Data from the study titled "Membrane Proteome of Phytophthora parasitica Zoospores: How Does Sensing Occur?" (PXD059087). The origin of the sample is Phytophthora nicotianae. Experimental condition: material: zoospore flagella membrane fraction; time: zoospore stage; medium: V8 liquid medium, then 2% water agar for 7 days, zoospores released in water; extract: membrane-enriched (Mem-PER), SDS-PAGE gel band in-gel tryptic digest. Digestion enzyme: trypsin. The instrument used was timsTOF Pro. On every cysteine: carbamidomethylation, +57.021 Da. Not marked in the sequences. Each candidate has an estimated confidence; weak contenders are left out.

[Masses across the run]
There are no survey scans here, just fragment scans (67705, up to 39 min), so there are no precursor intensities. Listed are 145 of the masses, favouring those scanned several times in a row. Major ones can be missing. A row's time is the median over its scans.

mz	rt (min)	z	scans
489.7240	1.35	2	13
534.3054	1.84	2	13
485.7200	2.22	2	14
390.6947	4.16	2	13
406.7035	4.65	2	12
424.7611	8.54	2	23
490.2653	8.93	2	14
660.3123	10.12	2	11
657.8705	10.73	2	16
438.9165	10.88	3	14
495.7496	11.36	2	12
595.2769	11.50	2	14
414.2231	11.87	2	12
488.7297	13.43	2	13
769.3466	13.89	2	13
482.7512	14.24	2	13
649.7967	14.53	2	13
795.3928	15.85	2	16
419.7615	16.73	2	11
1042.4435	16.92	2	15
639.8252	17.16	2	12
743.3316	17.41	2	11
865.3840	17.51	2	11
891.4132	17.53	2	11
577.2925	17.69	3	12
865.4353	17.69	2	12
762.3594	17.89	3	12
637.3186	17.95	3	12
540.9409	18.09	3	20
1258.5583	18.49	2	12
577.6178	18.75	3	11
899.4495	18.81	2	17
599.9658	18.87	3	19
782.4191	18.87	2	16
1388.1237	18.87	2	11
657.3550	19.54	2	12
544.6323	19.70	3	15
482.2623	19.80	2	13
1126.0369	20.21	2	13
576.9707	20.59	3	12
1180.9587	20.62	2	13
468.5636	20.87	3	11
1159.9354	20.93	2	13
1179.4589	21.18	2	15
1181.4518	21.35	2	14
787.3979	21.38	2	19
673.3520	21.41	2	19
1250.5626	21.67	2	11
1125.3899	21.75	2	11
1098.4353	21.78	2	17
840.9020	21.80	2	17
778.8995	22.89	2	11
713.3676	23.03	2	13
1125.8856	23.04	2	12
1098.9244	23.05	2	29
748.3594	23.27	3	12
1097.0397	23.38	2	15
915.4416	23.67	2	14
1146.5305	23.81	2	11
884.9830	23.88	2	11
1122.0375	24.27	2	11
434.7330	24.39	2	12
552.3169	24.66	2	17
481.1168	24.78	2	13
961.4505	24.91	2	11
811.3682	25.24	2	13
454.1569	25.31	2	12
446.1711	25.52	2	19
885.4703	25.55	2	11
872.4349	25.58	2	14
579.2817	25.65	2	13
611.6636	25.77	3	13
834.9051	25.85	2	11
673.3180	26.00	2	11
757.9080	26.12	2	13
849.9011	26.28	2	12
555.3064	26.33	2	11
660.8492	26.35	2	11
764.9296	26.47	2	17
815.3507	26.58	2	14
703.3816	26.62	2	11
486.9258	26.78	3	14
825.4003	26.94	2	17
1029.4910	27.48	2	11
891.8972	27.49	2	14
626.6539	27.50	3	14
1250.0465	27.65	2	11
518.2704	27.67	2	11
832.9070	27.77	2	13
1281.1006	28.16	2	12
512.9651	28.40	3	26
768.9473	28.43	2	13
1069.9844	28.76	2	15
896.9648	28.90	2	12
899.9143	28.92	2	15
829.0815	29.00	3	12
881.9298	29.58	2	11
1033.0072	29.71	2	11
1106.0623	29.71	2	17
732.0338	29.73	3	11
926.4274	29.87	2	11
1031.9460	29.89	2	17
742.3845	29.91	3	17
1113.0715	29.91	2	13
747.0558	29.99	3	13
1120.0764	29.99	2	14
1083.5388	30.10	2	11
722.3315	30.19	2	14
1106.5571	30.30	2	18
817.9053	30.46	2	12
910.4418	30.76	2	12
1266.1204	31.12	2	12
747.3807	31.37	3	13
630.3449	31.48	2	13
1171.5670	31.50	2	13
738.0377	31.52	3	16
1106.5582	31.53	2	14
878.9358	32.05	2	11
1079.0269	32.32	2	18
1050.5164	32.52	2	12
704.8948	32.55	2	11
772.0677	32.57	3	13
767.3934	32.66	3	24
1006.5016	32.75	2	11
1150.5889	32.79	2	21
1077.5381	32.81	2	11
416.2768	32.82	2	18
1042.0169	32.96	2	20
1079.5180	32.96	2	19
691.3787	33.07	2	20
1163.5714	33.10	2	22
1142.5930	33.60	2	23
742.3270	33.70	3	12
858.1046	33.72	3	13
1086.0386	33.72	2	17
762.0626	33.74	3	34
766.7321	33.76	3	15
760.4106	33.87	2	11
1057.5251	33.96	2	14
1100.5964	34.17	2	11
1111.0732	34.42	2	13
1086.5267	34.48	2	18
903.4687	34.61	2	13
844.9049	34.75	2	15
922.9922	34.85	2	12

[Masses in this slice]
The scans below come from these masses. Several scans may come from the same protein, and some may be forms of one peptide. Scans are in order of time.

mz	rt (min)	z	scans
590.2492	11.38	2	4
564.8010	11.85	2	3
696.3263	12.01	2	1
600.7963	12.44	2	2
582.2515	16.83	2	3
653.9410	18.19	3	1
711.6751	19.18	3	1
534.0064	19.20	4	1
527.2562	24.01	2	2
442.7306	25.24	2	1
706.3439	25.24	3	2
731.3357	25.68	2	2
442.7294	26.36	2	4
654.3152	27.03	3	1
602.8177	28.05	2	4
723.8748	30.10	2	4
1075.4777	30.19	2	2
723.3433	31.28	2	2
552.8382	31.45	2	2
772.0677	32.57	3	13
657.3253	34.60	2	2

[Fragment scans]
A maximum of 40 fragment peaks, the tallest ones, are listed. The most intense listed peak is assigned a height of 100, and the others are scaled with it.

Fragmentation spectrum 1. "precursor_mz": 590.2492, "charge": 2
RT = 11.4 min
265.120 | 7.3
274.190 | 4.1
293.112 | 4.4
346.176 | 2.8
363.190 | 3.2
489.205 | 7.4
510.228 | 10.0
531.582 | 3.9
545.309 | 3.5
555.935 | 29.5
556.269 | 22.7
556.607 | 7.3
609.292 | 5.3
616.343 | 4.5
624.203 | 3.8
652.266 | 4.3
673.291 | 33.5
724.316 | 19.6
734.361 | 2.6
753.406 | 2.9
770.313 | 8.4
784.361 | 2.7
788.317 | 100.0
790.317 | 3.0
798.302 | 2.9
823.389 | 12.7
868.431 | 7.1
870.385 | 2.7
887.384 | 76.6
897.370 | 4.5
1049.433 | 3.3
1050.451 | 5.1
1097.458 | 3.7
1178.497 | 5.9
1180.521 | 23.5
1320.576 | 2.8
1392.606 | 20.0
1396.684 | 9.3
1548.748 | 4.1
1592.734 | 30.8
Proposed sequence: EYVDYM[Oxidation]SEK
ID confidence: almost certain
Explained peaks: a2 (265.12), b2 (293.11), y3 (363.19), b4-H2O (489.21), y4 (510.23), y5-CH4SO (609.29), b5-H2O (652.27), y5 (673.29), y6-CH4SO (724.32), y6-H2O (770.31), y6 (788.32), y7-CH4SO (823.39), y7 (887.38), y8 (1050.45)

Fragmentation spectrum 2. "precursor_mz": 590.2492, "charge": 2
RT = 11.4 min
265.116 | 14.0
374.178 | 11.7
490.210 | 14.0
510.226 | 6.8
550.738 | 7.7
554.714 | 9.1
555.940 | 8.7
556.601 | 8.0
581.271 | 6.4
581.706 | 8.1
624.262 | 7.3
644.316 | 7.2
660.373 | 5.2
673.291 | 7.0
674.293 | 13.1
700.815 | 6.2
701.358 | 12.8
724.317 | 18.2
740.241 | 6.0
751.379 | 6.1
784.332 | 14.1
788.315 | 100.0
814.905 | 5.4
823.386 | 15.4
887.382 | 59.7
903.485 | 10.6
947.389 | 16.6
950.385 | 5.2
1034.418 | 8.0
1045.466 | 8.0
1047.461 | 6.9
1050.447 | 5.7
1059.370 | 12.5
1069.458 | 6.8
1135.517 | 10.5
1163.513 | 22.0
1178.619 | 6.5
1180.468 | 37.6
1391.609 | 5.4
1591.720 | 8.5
Same precursor as scan 1 and at about the same time. Recurring here: that scan's y4, y5, y6, y7 and y8.
Proposed sequence: EYVDYM[Oxidation]SEK
ID confidence: almost certain
Explained peaks: a2 (265.12), y4 (510.23), y5 (673.29), y6-CH4SO (724.32), y6 (788.32), y7-CH4SO (823.39), y7 (887.38), y8 (1050.45)

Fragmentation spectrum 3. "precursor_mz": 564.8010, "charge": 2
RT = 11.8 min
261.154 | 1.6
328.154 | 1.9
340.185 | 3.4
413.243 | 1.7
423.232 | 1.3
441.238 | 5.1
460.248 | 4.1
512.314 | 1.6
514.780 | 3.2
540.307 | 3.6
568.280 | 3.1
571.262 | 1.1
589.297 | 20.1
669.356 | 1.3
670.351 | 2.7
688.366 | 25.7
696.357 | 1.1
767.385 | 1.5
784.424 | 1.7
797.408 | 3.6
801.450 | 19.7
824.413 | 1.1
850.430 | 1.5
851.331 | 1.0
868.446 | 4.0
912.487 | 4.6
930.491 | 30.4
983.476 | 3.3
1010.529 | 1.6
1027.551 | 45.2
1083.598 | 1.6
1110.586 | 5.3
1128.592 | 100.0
Proposed sequence: TPELVEQANK
ID confidence: almost certain
Explained peaks: y2 (261.15), b3 (328.15), a4 (413.24), b4-H2O (423.23), b4 (441.24), y4 (460.25), a5 (512.31), b5 (540.31), y5 (589.30), b6 (669.36), y6-H2O (670.35), y6 (688.37), internal PELVEQ (696.36), y7-NH3 (784.42), b7 (797.41), y7 (801.45), b8-H2O (850.43), b8 (868.45), y8-H2O (912.49), y8 (930.49), y9-NH3 (1010.53), y9 (1027.55), prec (1128.59)

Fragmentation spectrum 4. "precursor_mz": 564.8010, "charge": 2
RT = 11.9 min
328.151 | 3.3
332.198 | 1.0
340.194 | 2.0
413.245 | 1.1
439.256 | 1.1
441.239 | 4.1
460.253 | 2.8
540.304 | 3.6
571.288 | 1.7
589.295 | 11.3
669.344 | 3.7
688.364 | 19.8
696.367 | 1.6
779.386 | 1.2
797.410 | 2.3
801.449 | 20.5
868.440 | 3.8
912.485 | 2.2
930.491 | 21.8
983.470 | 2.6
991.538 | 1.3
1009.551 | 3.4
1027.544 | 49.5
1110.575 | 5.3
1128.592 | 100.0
The same precursor as scan 3 and at about the same time. Shared peaks include that scan's b7, b8, y4, y5, y6, y7, y8 and y9.
Proposed sequence: TPELVEQANK
ID confidence: almost certain
Explained peaks: b3 (328.15), internal PELV (439.26), b4 (441.24), y4 (460.25), b5 (540.30), y5-H2O (571.29), y5 (589.30), b6 (669.34), y6 (688.36), b7 (797.41), y7 (801.45), b8 (868.44), y8-H2O (912.49), y8 (930.49), y9 (1027.54), prec (1128.59)

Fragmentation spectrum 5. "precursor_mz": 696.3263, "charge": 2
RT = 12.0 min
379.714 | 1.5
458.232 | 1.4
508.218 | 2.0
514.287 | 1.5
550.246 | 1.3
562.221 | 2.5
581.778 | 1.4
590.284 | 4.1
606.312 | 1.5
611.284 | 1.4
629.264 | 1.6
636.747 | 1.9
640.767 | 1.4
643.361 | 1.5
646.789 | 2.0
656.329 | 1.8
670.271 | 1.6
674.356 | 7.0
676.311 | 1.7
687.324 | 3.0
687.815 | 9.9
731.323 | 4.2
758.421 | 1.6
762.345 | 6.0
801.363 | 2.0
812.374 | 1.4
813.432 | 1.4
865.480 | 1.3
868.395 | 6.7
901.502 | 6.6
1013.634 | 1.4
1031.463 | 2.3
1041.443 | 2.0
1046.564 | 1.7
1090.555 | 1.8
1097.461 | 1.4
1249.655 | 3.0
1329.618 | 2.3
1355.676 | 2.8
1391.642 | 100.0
Proposed sequence: VNFYHTGPN[Deamidated]GER
ID confidence: more likely than not
Explained peaks: y11 2+ (646.79), prec-H2O 2+ (687.32), prec-NH3 2+ (687.82), y8 (868.40), b9 (1031.46), prec (1391.64)

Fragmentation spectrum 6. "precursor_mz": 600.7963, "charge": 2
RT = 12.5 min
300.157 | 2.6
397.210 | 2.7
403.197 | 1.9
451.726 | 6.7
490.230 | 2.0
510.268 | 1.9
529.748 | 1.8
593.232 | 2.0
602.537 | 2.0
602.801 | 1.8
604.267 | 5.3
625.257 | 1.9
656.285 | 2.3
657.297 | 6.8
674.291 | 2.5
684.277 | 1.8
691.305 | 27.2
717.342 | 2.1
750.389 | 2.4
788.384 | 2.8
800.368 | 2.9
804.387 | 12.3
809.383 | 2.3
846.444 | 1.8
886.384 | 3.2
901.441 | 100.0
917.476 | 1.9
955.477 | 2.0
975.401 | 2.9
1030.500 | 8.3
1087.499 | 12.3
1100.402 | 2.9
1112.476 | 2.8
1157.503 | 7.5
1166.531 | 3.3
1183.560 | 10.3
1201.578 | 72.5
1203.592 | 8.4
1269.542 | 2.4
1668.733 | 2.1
Proposed sequence: LGEPISNEDAR
ID confidence: almost certain
Explained peaks: b3 (300.16), b4 (397.21), y4 (490.23), y5 (604.27), y6 (691.31), y7 (804.39), y8 (901.44), y10 (1087.50)

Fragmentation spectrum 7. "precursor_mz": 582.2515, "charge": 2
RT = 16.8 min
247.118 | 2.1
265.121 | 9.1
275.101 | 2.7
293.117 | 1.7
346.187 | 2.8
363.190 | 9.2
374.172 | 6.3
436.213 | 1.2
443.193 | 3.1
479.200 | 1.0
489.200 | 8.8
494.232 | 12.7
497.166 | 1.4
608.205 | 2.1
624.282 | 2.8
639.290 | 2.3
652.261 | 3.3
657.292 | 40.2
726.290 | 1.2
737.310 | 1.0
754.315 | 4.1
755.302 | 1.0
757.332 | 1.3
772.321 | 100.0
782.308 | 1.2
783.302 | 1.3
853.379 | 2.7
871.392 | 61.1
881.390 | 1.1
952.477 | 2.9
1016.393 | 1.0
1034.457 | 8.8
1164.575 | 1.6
Against scan 1, this peptide measures about 16.00 Da lighter. The peaks in common include that scan's b2 and y3. Shifted by that mass: scan 1's y4 to 494.23, y5 to 657.29, y6 to 772.32, y7 to 871.39, y8 to 1034.46.
Proposed sequence: EYVDYMSEK
ID confidence: almost certain
Explained peaks: a2 (265.12), b2-H2O (275.10), b2 (293.12), y3 (363.19), b3-H2O (374.17), b4-H2O (489.20), y4 (494.23), y5-H2O (639.29), b5-H2O (652.26), y5 (657.29), y6-H2O (754.32), y6-NH3 (755.30), y6 (772.32), b6-H2O (783.30), y7-H2O (853.38), y7 (871.39), y8 (1034.46)

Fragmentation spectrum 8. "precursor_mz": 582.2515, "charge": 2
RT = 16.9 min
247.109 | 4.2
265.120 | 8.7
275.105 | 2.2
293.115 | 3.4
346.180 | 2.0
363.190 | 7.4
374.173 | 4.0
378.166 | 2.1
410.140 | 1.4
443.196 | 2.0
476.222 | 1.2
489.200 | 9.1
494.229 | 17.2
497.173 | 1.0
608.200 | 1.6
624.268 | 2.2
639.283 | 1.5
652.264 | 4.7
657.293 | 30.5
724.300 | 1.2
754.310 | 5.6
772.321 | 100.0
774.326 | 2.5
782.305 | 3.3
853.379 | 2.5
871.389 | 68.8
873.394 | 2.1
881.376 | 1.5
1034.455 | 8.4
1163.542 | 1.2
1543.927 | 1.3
The same precursor as scan 7 and at about the same time. Shared peaks include scan 7's b2, y3, y4, y5, y6, y7 and y8.
Proposed sequence: EYVDYMSEK
ID confidence: almost certain
Explained peaks: a2 (265.12), b2-H2O (275.11), b2 (293.12), y3 (363.19), b3-H2O (374.17), internal YVD (378.17), internal DYM (410.14), y4-H2O (476.22), b4-H2O (489.20), y4 (494.23), internal DYMS (497.17), y5-H2O (639.28), b5-H2O (652.26), y5 (657.29), y6-H2O (754.31), y6 (772.32), y7-H2O (853.38), y7 (871.39), y8 (1034.46)

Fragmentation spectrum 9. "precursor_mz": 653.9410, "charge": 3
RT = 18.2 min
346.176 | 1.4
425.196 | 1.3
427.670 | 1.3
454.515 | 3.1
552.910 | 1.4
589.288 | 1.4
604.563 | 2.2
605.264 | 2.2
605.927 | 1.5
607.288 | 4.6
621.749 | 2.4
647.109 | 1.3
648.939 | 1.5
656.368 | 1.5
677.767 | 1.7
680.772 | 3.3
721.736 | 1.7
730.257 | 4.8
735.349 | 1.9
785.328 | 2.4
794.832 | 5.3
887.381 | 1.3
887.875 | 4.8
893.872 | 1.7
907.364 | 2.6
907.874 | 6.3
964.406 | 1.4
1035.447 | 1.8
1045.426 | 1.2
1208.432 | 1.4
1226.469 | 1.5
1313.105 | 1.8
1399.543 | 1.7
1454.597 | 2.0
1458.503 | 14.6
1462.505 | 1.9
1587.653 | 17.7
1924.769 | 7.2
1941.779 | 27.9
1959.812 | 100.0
Proposed sequence: WWNDDHAADNQTEAMR
ID confidence: almost certain
Explained peaks: y7 2+ (425.20), b6 2+ (427.67), y5-H2O (589.29), y5 (607.29), y6 (735.35), y14-H2O 2+ (785.33), y15 2+ (887.38), b7-H2O (907.36), y8 (964.41), y9 (1035.45), b10-NH3 (1208.43), b12 (1454.60), y14 (1587.65), prec (1959.81)

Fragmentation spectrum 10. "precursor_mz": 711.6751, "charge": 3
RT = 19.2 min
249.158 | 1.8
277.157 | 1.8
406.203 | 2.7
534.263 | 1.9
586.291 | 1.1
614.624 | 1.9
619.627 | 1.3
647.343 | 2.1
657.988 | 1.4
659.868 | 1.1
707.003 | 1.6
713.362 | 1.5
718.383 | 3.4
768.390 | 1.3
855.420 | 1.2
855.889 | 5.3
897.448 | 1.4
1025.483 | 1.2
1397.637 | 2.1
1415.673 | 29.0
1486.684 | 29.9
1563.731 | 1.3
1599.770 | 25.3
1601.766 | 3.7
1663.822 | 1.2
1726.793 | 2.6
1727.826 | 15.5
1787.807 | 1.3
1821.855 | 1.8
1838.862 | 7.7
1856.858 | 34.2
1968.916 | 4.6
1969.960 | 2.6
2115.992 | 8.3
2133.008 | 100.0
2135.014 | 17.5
Proposed sequence: YLEQLAPM[Oxidation]FHSSHSVNEK
ID confidence: highly likely
Explained peaks: b2 (277.16), b3 (406.20), b4 (534.26), y16 3+ (619.63), b5 (647.34), y6 (713.36), b6 (718.38), y15-H2O 2+ (855.42), y12-H2O (1397.64), y13 (1486.68), y14 (1599.77), y15-CH4SO (1663.82), b15-NH3 (1726.79), y15 (1727.83), y16-H2O (1838.86), y16 (1856.86), b17-H2O (1968.92), y17 (1969.96)

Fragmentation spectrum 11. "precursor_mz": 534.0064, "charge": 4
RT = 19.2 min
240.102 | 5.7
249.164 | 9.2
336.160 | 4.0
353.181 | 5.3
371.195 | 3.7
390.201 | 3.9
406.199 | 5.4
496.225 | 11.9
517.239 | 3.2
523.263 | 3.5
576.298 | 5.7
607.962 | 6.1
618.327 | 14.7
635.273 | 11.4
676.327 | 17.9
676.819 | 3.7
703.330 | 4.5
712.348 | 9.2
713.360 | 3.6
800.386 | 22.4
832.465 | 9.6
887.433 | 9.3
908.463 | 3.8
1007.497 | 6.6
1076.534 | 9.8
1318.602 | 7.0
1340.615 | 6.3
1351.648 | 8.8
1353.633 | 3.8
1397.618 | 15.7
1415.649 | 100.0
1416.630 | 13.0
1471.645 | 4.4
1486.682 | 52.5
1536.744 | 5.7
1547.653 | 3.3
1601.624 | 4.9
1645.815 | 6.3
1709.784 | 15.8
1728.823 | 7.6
Same neutral mass as scan 10, at another charge and at about the same time. The peaks in common include that scan's b3, y6 and y13.
Proposed sequence: YLEQLAPM[Oxidation]FHSSHSVNEK
ID confidence: almost certain
Explained peaks: a2 (249.16), internal LEQ-H2O (353.18), internal LEQ (371.20), y3 (390.20), b3 (406.20), y13 3+ (496.23), b4-NH3 (517.24), y5 (576.30), y6 (713.36), y7 (800.39), y8 (887.43), y11 (1318.60), y12-CH4SO (1351.65), y12-H2O (1397.62), y12 (1415.65), y13 (1486.68), y15-H2O (1709.78)

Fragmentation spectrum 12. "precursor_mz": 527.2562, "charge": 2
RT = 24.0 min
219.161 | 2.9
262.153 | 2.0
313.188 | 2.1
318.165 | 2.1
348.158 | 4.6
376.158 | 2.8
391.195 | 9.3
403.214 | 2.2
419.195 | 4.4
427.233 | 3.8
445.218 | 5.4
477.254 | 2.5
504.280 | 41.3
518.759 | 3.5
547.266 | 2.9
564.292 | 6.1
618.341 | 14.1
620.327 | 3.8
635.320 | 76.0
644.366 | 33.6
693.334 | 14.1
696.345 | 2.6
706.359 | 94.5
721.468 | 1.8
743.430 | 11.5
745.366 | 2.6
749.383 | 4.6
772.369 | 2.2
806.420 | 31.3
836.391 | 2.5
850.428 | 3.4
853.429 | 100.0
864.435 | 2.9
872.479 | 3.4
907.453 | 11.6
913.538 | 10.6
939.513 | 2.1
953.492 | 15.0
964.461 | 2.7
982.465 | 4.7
Proposed sequence: AEFAMLESR
ID confidence: almost certain
Explained peaks: y2 (262.15), y5 2+ (318.17), b3 (348.16), y3 (391.20), b4 (419.20), y4 (504.28), y5 (635.32), y6 (706.36), y7 (853.43), y8-H2O (964.46), y8 (982.47)

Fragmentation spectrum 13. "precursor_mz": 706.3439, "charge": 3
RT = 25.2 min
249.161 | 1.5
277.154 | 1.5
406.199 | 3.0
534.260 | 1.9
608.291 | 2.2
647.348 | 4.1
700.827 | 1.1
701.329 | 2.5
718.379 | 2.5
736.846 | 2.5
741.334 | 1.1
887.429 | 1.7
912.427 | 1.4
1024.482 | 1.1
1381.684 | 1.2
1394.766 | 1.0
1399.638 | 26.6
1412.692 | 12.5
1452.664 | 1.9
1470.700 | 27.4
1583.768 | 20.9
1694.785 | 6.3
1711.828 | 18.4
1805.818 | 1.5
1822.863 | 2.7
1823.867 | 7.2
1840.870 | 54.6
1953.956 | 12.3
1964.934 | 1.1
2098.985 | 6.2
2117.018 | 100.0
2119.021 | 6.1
Relative to scan 11, this peptide measures about 15.99 Da lighter. Shared peaks include that scan's b3 and y8. Moved by the same mass: scan 11's y12 to 1399.64, y13 to 1470.70.
Proposed sequence: YLEQLAPMFHSSHSVNEK
ID confidence: highly likely
Explained peaks: a2 (249.16), b2 (277.15), b3 (406.20), b4 (534.26), b5 (647.35), b6 (718.38), y8 (887.43), b16-H2O 2+ (912.43), y9 (1024.48), y12 (1399.64), y13-H2O (1452.66), y13 (1470.70), y14 (1583.77), y15-NH3 (1694.79), y15 (1711.83), y16-H2O (1822.86), b16-H2O (1823.87), y16 (1840.87), y17 (1953.96), prec (2117.02)

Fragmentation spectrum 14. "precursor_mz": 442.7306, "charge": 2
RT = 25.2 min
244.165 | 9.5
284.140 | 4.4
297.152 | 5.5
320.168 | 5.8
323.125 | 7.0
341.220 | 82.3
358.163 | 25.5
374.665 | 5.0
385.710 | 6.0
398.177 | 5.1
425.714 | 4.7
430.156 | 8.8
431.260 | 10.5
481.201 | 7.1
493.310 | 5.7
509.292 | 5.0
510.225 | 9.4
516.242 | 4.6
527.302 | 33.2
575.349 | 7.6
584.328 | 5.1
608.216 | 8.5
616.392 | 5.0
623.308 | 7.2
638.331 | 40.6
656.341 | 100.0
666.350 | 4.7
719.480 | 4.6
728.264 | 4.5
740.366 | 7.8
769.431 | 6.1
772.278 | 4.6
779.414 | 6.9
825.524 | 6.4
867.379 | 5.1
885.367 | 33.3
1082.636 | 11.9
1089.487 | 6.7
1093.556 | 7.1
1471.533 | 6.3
Proposed sequence: DLEWPPK
ID confidence: almost certain
Explained peaks: y2 (244.17), internal WP (284.14), y5-NH3 2+ (320.17), y3 (341.22), b3 (358.16), y4-H2O (509.29), y4 (527.30), y5-H2O (638.33), y5 (656.34), y6 (769.43)

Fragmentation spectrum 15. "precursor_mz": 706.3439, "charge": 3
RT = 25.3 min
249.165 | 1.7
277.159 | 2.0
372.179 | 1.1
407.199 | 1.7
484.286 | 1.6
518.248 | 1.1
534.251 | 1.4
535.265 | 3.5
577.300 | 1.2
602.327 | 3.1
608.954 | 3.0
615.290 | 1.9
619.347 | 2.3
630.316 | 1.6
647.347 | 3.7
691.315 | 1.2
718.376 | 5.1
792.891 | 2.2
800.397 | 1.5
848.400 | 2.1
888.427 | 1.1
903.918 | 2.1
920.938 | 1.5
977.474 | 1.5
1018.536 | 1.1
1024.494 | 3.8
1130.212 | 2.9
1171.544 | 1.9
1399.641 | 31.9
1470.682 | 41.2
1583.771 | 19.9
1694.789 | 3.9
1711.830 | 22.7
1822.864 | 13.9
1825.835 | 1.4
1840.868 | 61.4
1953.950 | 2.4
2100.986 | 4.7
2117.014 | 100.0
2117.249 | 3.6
Same precursor as scan 13 and at about the same time. Recurring here: scan 13's b6, y9, y12, y13, y14, y15, y16 and y17.
Proposed sequence: YLEQLAPMFHSSHSVNEK
ID confidence: almost certain
Explained peaks: b2 (277.16), b4 (534.25), a5 (619.35), b5-NH3 (630.32), b5 (647.35), y12-H2O 2+ (691.32), b6 (718.38), y7 (800.40), y16 2+ (920.94), y17 2+ (977.47), y9 (1024.49), y10 (1171.54), y12 (1399.64), y13 (1470.68), y14 (1583.77), y15-NH3 (1694.79), y15 (1711.83), y16-H2O (1822.86), y16 (1840.87), y17 (1953.95), prec (2117.01)

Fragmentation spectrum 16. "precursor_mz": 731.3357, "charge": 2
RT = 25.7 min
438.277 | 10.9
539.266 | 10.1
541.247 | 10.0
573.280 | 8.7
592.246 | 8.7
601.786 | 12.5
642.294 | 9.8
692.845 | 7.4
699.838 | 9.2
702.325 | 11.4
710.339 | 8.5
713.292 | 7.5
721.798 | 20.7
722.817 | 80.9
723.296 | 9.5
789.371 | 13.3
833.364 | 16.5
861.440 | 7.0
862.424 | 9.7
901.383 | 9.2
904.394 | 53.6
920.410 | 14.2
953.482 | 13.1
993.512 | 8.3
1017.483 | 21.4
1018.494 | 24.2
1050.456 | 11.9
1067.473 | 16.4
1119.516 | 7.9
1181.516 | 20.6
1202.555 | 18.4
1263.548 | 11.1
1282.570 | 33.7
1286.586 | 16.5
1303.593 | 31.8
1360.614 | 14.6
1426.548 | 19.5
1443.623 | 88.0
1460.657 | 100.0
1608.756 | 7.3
Proposed sequence: SATGQIDFNSFM[Oxidation]K
ID confidence: almost certain
Explained peaks: y9 2+ (573.28), y10 2+ (601.79), y5 (642.29), prec-NH3 2+ (722.82), y6 (789.37), y7 (904.39), y8-CH4SO (953.48), y8 (1017.48), y8 iso1 (1018.49), y10 (1202.56), y11-NH3 (1286.59), y11 (1303.59)

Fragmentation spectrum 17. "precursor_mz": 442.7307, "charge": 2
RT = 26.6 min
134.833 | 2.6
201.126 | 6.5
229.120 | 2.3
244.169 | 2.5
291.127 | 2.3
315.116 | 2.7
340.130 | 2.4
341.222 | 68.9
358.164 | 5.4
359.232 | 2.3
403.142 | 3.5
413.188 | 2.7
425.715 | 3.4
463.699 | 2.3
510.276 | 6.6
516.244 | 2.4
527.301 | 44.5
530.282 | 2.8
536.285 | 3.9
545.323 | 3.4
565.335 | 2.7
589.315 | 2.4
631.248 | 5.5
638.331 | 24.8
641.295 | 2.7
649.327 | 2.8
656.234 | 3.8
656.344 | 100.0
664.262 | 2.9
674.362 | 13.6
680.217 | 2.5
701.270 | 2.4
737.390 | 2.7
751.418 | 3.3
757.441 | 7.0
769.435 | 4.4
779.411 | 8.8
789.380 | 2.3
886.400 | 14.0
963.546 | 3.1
The same precursor as scan 14. Recurring here: scan 14's b3, y2, y3, y4, y5 and y6.
Proposed sequence: DLEWPPK
ID confidence: almost certain
Explained peaks: a2 (201.13), b2 (229.12), y2 (244.17), y3 (341.22), b3 (358.16), internal EWP (413.19), y4-NH3 (510.28), y4 (527.30), y5-H2O (638.33), b5 (641.30), y5 (656.34), y6-H2O (751.42), y6 (769.44)

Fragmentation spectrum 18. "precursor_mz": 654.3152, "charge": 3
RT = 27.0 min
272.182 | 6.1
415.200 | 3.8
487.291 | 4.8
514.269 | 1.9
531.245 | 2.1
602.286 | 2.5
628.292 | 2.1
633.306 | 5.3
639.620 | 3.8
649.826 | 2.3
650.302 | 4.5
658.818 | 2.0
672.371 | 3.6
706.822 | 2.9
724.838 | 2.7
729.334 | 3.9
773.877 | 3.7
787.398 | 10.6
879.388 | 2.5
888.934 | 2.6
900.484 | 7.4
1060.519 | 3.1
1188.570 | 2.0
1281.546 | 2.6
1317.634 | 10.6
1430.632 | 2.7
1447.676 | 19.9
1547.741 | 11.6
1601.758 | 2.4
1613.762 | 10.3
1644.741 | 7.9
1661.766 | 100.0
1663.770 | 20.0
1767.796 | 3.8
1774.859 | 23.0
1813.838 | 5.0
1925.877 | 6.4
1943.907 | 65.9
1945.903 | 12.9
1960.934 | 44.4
Proposed sequence: WIDVMQQCIDNAPDKK
ID confidence: almost certain
Explained peaks: b3 (415.20), y4 (487.29), b4 (514.27), y11-NH3 2+ (650.30), y11 2+ (658.82), y6 (672.37), y13 2+ (773.88), y7 (787.40), y8 (900.48), y9 (1060.52), y10 (1188.57), y12 (1447.68), y14-NH3 (1644.74), y14 (1661.77), y15 (1774.86), prec (1960.93)

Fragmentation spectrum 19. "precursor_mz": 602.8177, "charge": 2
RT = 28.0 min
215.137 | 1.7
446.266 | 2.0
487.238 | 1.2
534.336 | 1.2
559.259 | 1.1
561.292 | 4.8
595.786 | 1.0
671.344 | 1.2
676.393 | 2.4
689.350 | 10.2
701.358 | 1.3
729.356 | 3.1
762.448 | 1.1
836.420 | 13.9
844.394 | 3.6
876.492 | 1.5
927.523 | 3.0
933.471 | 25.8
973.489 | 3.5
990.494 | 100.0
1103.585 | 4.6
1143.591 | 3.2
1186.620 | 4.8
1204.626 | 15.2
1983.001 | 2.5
Proposed sequence: TIGPFQDALDK
ID confidence: almost certain
Explained peaks: b2 (215.14), y4 (446.27), y9-NH3 2+ (487.24), y5 (561.29), y6-H2O (671.34), y6 (689.35), y7 (836.42), y8 (933.47), y9 (990.49), y10 (1103.59), prec (1204.63)

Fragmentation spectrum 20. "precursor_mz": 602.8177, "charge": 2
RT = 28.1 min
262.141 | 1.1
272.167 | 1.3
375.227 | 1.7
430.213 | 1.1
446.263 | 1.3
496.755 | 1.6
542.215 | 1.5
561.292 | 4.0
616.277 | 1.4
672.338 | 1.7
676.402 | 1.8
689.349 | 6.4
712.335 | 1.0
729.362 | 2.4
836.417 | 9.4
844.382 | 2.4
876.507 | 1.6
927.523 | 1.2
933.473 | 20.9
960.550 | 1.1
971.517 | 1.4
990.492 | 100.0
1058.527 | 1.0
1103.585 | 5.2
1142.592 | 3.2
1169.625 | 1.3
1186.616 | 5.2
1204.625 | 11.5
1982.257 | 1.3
The same precursor as scan 19 and at about the same time. The peaks in common include scan 19's y4, y5, y6, y7, y8, y9 and y10.
Proposed sequence: TIGPFQDALDK
ID confidence: almost certain
Explained peaks: y2 (262.14), b3 (272.17), y3 (375.23), internal GPFQ (430.21), y4 (446.26), y5 (561.29), internal PFQDAL (672.34), y6 (689.35), y7 (836.42), y8 (933.47), y9 (990.49), b10 (1058.53), y10 (1103.59), prec (1204.63)

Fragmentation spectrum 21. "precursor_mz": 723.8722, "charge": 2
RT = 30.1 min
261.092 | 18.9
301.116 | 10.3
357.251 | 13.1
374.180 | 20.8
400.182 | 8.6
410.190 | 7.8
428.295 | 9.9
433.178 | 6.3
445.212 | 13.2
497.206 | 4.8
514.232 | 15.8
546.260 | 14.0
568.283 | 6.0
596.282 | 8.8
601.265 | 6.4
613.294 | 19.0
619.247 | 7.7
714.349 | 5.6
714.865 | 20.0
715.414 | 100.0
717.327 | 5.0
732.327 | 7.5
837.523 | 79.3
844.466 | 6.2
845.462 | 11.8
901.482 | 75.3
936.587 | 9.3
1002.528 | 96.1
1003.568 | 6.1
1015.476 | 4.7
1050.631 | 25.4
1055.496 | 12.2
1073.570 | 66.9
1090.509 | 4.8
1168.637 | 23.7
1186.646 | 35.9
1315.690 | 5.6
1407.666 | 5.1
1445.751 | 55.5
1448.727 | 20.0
Proposed sequence: MEIATGEPFNPIK
ID confidence: almost certain
Explained peaks: b2 (261.09), y3 (357.25), b3 (374.18), b4 (445.21), b5 (546.26), prec-H2O 2+ (714.87), y6 (715.41), b7 (732.33), y7 (844.47), y8 (901.48), y9 (1002.53), y10 (1073.57), b10 (1090.51), y11-H2O (1168.64), y11 (1186.65), y12 (1315.69)

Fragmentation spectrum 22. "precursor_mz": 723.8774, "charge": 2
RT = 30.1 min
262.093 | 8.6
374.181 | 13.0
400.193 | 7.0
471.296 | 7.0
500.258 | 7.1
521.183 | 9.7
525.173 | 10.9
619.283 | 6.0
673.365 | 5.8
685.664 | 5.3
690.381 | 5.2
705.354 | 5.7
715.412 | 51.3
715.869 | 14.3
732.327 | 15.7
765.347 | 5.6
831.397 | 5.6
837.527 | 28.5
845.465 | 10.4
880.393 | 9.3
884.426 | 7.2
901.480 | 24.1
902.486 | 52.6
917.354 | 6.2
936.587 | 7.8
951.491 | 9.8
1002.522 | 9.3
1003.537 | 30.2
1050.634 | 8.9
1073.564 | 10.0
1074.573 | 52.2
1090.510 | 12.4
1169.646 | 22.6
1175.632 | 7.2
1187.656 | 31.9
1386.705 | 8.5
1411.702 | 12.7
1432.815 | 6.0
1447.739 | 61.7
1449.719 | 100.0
Same precursor as scan 21 and at about the same time. The peaks in common include scan 21's b3, b7, y6, y8, y9 and y10.
Proposed sequence: MEIATGEPFNPIK
ID confidence: highly likely
Explained peaks: b3 (374.18), y4 (471.30), y6 (715.41), b7 (732.33), y8 (901.48), y9 (1002.52), y10 (1073.56)

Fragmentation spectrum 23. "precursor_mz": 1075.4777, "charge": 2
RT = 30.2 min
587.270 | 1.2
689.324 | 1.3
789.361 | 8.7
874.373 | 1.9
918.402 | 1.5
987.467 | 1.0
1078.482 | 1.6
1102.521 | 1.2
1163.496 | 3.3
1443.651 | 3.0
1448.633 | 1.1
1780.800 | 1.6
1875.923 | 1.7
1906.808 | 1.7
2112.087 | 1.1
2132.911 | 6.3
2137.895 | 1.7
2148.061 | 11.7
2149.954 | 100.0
Proposed sequence: GSVLDDGTELNMEPQEMER
ID confidence: highly likely
Explained peaks: b6 (587.27), y6 (789.36), b9 (874.37), y7 (918.40), b10 (987.47), y9 (1163.50), y16 (1906.81), prec (2149.95)

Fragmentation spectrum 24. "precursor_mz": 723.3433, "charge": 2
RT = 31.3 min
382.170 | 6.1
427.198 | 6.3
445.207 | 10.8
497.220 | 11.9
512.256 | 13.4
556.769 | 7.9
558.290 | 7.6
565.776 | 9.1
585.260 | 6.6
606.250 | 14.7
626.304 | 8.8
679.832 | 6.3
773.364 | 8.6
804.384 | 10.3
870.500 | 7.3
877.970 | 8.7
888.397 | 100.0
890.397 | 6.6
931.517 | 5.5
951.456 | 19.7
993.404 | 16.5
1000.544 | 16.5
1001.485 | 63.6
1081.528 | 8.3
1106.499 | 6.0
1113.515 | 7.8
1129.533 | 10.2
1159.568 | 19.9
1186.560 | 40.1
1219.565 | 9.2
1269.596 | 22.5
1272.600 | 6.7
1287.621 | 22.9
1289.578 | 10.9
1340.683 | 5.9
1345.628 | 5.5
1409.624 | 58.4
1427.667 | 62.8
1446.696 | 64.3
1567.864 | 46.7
Relative to scan 16, the neutral mass is about 15.98 Da lighter. Moved by the same mass: that scan's y5 to 626.30, y7 to 888.40, y8 to 1001.49, y10 to 1186.56, y11 to 1287.62.
Proposed sequence: SATGQIDFNSFMK
ID confidence: almost certain
Explained peaks: b5-H2O (427.20), b5 (445.21), y4 (512.26), y9-NH3 2+ (556.77), b6 (558.29), y10-NH3 2+ (585.26), y5 (626.30), y12 2+ (679.83), y6 (773.36), y7 (888.40), y8 (1001.49), y9 (1129.53), y10 (1186.56), y11-H2O (1269.60), y11 (1287.62)

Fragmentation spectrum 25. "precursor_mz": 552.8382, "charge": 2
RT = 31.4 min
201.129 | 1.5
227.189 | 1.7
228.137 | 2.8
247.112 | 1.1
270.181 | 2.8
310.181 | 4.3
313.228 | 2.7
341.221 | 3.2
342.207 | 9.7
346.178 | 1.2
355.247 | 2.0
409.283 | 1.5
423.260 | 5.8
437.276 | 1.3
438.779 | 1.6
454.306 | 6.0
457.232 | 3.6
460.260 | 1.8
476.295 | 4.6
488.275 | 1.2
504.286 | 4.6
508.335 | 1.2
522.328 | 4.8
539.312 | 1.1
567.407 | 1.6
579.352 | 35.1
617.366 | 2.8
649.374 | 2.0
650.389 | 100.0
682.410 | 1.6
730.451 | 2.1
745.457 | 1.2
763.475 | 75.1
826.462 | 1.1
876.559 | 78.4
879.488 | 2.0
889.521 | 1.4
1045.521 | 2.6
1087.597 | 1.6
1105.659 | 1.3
Proposed sequence: EVLIAGVLYK
ID confidence: almost certain
Explained peaks: internal AGV (228.14), internal GVL (270.18), y2 (310.18), internal IAGV (341.22), b3 (342.21), y3 (423.26), b4-H2O (437.28), y8 2+ (438.78), y4 (522.33), y5 (579.35), y6 (650.39), b7 (682.41), y7 (763.48), y8 (876.56)

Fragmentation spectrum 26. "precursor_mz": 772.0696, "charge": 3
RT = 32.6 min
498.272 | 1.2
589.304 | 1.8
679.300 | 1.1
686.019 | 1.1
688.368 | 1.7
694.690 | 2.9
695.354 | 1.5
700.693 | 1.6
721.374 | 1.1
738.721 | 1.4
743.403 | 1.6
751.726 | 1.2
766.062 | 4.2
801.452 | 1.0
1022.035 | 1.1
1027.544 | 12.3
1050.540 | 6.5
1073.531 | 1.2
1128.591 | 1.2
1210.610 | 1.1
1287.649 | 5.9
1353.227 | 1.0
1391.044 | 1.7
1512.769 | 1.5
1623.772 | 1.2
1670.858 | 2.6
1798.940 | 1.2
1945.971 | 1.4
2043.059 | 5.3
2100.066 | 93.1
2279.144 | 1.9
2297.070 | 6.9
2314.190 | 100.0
Against scan 19, the neutral mass is about 1109.57 Da heavier. Shifted by that mass: scan 19's y5 to 1670.86 (y15 here), y6 to 1798.94 (y16 here), y7 to 1945.97 (y17 here), y8 to 2043.06 (y18 here), y9 to 2100.07 (y19 here).
Proposed sequence: TIGPFQDALDKTPELVEQANK
ID confidence: almost certain
Explained peaks: b5-H2O (498.27), y5 (589.30), y6 (688.37), y19 3+ (700.69), prec-H2O 3+ (766.06), y7 (801.45), y18 2+ (1022.04), y9 (1027.54), y19 2+ (1050.54), y10 (1128.59), b12 (1287.65), y15 (1670.86), y16 (1798.94), y17 (1945.97), y18 (2043.06), y19 (2100.07)

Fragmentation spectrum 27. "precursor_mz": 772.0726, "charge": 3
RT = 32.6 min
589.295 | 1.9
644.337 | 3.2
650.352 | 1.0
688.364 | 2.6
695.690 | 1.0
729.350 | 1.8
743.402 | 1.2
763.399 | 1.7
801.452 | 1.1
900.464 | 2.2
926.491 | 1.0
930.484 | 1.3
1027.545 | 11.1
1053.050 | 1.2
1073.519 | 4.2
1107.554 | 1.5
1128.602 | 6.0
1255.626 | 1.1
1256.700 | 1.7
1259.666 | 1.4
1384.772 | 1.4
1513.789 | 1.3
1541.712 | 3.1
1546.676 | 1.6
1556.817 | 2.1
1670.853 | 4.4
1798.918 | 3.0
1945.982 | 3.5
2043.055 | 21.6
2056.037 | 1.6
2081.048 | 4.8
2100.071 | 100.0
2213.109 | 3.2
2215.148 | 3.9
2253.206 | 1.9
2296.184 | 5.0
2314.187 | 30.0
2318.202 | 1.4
Same precursor as scan 26 and at about the same time. Shared peaks include scan 26's y7, y9, y10, y15, y16, y17, y18 and y19.
Proposed sequence: TIGPFQDALDKTPELVEQANK
ID confidence: almost certain
Explained peaks: y5 (589.30), b6 (644.34), y6 (688.36), y7 (801.45), y8 (930.48), y9 (1027.55), y10 (1128.60), y11 (1256.70), y15 (1670.85), y16 (1798.92), y17 (1945.98), y18 (2043.06), y19 (2100.07), y20 (2213.11), prec (2314.19)

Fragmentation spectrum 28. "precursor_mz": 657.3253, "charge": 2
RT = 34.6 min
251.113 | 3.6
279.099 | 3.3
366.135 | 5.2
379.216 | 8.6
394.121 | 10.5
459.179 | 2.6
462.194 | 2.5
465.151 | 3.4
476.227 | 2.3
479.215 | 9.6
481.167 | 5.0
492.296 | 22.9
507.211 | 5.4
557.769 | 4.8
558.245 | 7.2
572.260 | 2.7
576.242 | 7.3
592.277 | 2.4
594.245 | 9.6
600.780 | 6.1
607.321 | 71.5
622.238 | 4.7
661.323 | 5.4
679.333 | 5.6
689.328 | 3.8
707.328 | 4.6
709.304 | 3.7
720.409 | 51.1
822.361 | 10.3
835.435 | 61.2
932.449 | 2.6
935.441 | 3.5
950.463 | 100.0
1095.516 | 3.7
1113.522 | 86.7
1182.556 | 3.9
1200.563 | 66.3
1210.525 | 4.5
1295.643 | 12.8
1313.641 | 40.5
Proposed sequence: LSYDDIDLFGR
ID confidence: more likely than not
Other contenders: LSYDDLDLFGR (less likely)
Explained peaks (top candidate): internal YD (279.10), y3 (379.22), b4 (479.22), y4 (492.30), internal YDDI (507.21), b5-H2O (576.24), y10-NH3 2+ (592.28), b5 (594.25), y10 2+ (600.78), y5 (607.32), a6 (679.33), b6-H2O (689.33), b6 (707.33), y6 (720.41), b7 (822.36), y7 (835.44), y8-H2O (932.45), b8 (935.44), y8 (950.46), y9-H2O (1095.52), y9 (1113.52), y10-H2O (1182.56), y10 (1200.56), prec (1313.64)

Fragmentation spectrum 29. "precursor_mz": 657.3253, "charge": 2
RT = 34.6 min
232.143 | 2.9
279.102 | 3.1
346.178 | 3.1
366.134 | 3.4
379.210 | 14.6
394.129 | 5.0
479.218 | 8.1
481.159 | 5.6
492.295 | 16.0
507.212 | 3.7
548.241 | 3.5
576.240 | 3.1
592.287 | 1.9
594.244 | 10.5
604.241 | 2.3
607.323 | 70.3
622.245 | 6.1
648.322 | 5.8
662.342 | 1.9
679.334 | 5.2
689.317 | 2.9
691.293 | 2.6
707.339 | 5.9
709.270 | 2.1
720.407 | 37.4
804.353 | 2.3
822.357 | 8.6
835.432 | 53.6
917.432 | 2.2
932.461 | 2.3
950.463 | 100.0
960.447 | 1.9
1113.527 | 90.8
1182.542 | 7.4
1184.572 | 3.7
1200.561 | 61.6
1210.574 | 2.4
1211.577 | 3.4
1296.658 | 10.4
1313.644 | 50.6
Proposed sequence: LSYDDIDLFGR
ID confidence: more likely than not
Other contenders: LSYDDLDLFGR (less likely)
Explained peaks (top candidate): y2 (232.14), b3-H2O (346.18), internal SYD (366.13), y3 (379.21), internal YDD (394.13), b4 (479.22), internal SYDD (481.16), y4 (492.30), internal YDDI (507.21), b5 (594.24), y5 (607.32), prec-H2O 2+ (648.32), b6-H2O (689.32), y6 (720.41), b7-H2O (804.35), b7 (822.36), y7 (835.43), b8-H2O (917.43), y8-H2O (932.46), y8 (950.46), y9 (1113.53), y10-H2O (1182.54), y10 (1200.56), prec (1313.64)

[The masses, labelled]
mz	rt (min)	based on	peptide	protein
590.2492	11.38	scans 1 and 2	EYVDYM[Oxidation]SEK	Glutaredoxin-2 (A0A0W8CD29)
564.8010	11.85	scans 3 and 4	TPELVEQANK	Glutaredoxin-2 (A0A0W8CD29)
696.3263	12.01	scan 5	VNFYHTGPN[Deamidated]GER (uncertain)	inorganic diphosphatase (W2HIV5), if the peptide is right
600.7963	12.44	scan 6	LGEPISNEDAR	inorganic diphosphatase (W2HIV5)
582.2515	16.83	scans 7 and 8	EYVDYMSEK	Glutaredoxin-2 (A0A0W8CD29)
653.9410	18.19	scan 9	WWNDDHAADNQTEAMR	inorganic diphosphatase (W2HIV5)
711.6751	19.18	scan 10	YLEQLAPM[Oxidation]FHSSHSVNEK	Glutaredoxin-2 (A0A0W8CD29)
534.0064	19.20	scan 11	YLEQLAPM[Oxidation]FHSSHSVNEK	Glutaredoxin-2 (A0A0W8CD29)
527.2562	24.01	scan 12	AEFAMLESR	Glutaredoxin-2 (A0A0W8CD29)
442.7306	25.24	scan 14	DLEWPPK	Glutaredoxin-2 (A0A0W8CD29)
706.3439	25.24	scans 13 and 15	YLEQLAPMFHSSHSVNEK	Glutaredoxin-2 (A0A0W8CD29)
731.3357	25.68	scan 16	SATGQIDFNSFM[Oxidation]K	inorganic diphosphatase (W2HIV5)
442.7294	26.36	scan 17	DLEWPPK	Glutaredoxin-2 (A0A0W8CD29)
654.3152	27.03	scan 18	WIDVMQQCIDNAPDKK	inorganic diphosphatase (W2HIV5)
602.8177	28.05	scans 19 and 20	TIGPFQDALDK	Glutaredoxin-2 (A0A0W8CD29)
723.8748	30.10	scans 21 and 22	MEIATGEPFNPIK	inorganic diphosphatase (W2HIV5)
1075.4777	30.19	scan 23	GSVLDDGTELNMEPQEMER	inorganic diphosphatase (W2HIV5)
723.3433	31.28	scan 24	SATGQIDFNSFMK	inorganic diphosphatase (W2HIV5)
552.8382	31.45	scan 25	EVLIAGVLYK	inorganic diphosphatase (W2HIV5)
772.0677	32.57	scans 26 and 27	TIGPFQDALDKTPELVEQANK	Glutaredoxin-2 (A0A0W8CD29)
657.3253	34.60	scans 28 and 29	LSYDDIDLFGR (I or L uncertain)	Glutaredoxin-2 (A0A0W8CD29)

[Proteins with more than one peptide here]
- Scans 1, 2, 3, 4, 7, 8, 10, 11, 12, 13, 14, 15, 17, 19, 20, 26, 27, 28 and 29: 8 peptides of Glutaredoxin-2 (AM587_10005446, A0A0W8CD29). These scans cover residues 148-156, 166-215, 224-230 and 233-241 of its 253 residues.
- Scans 6, 9, 16, 18, 21, 22, 23, 24 and 25: 7 peptides of inorganic diphosphatase (AM587_10007706, W2HIV5). These scans cover residues 24-33, 112-127, 209-227, 255-265, 275-303 and 382-394 of its 557 residues. Scan 5 may belong here too.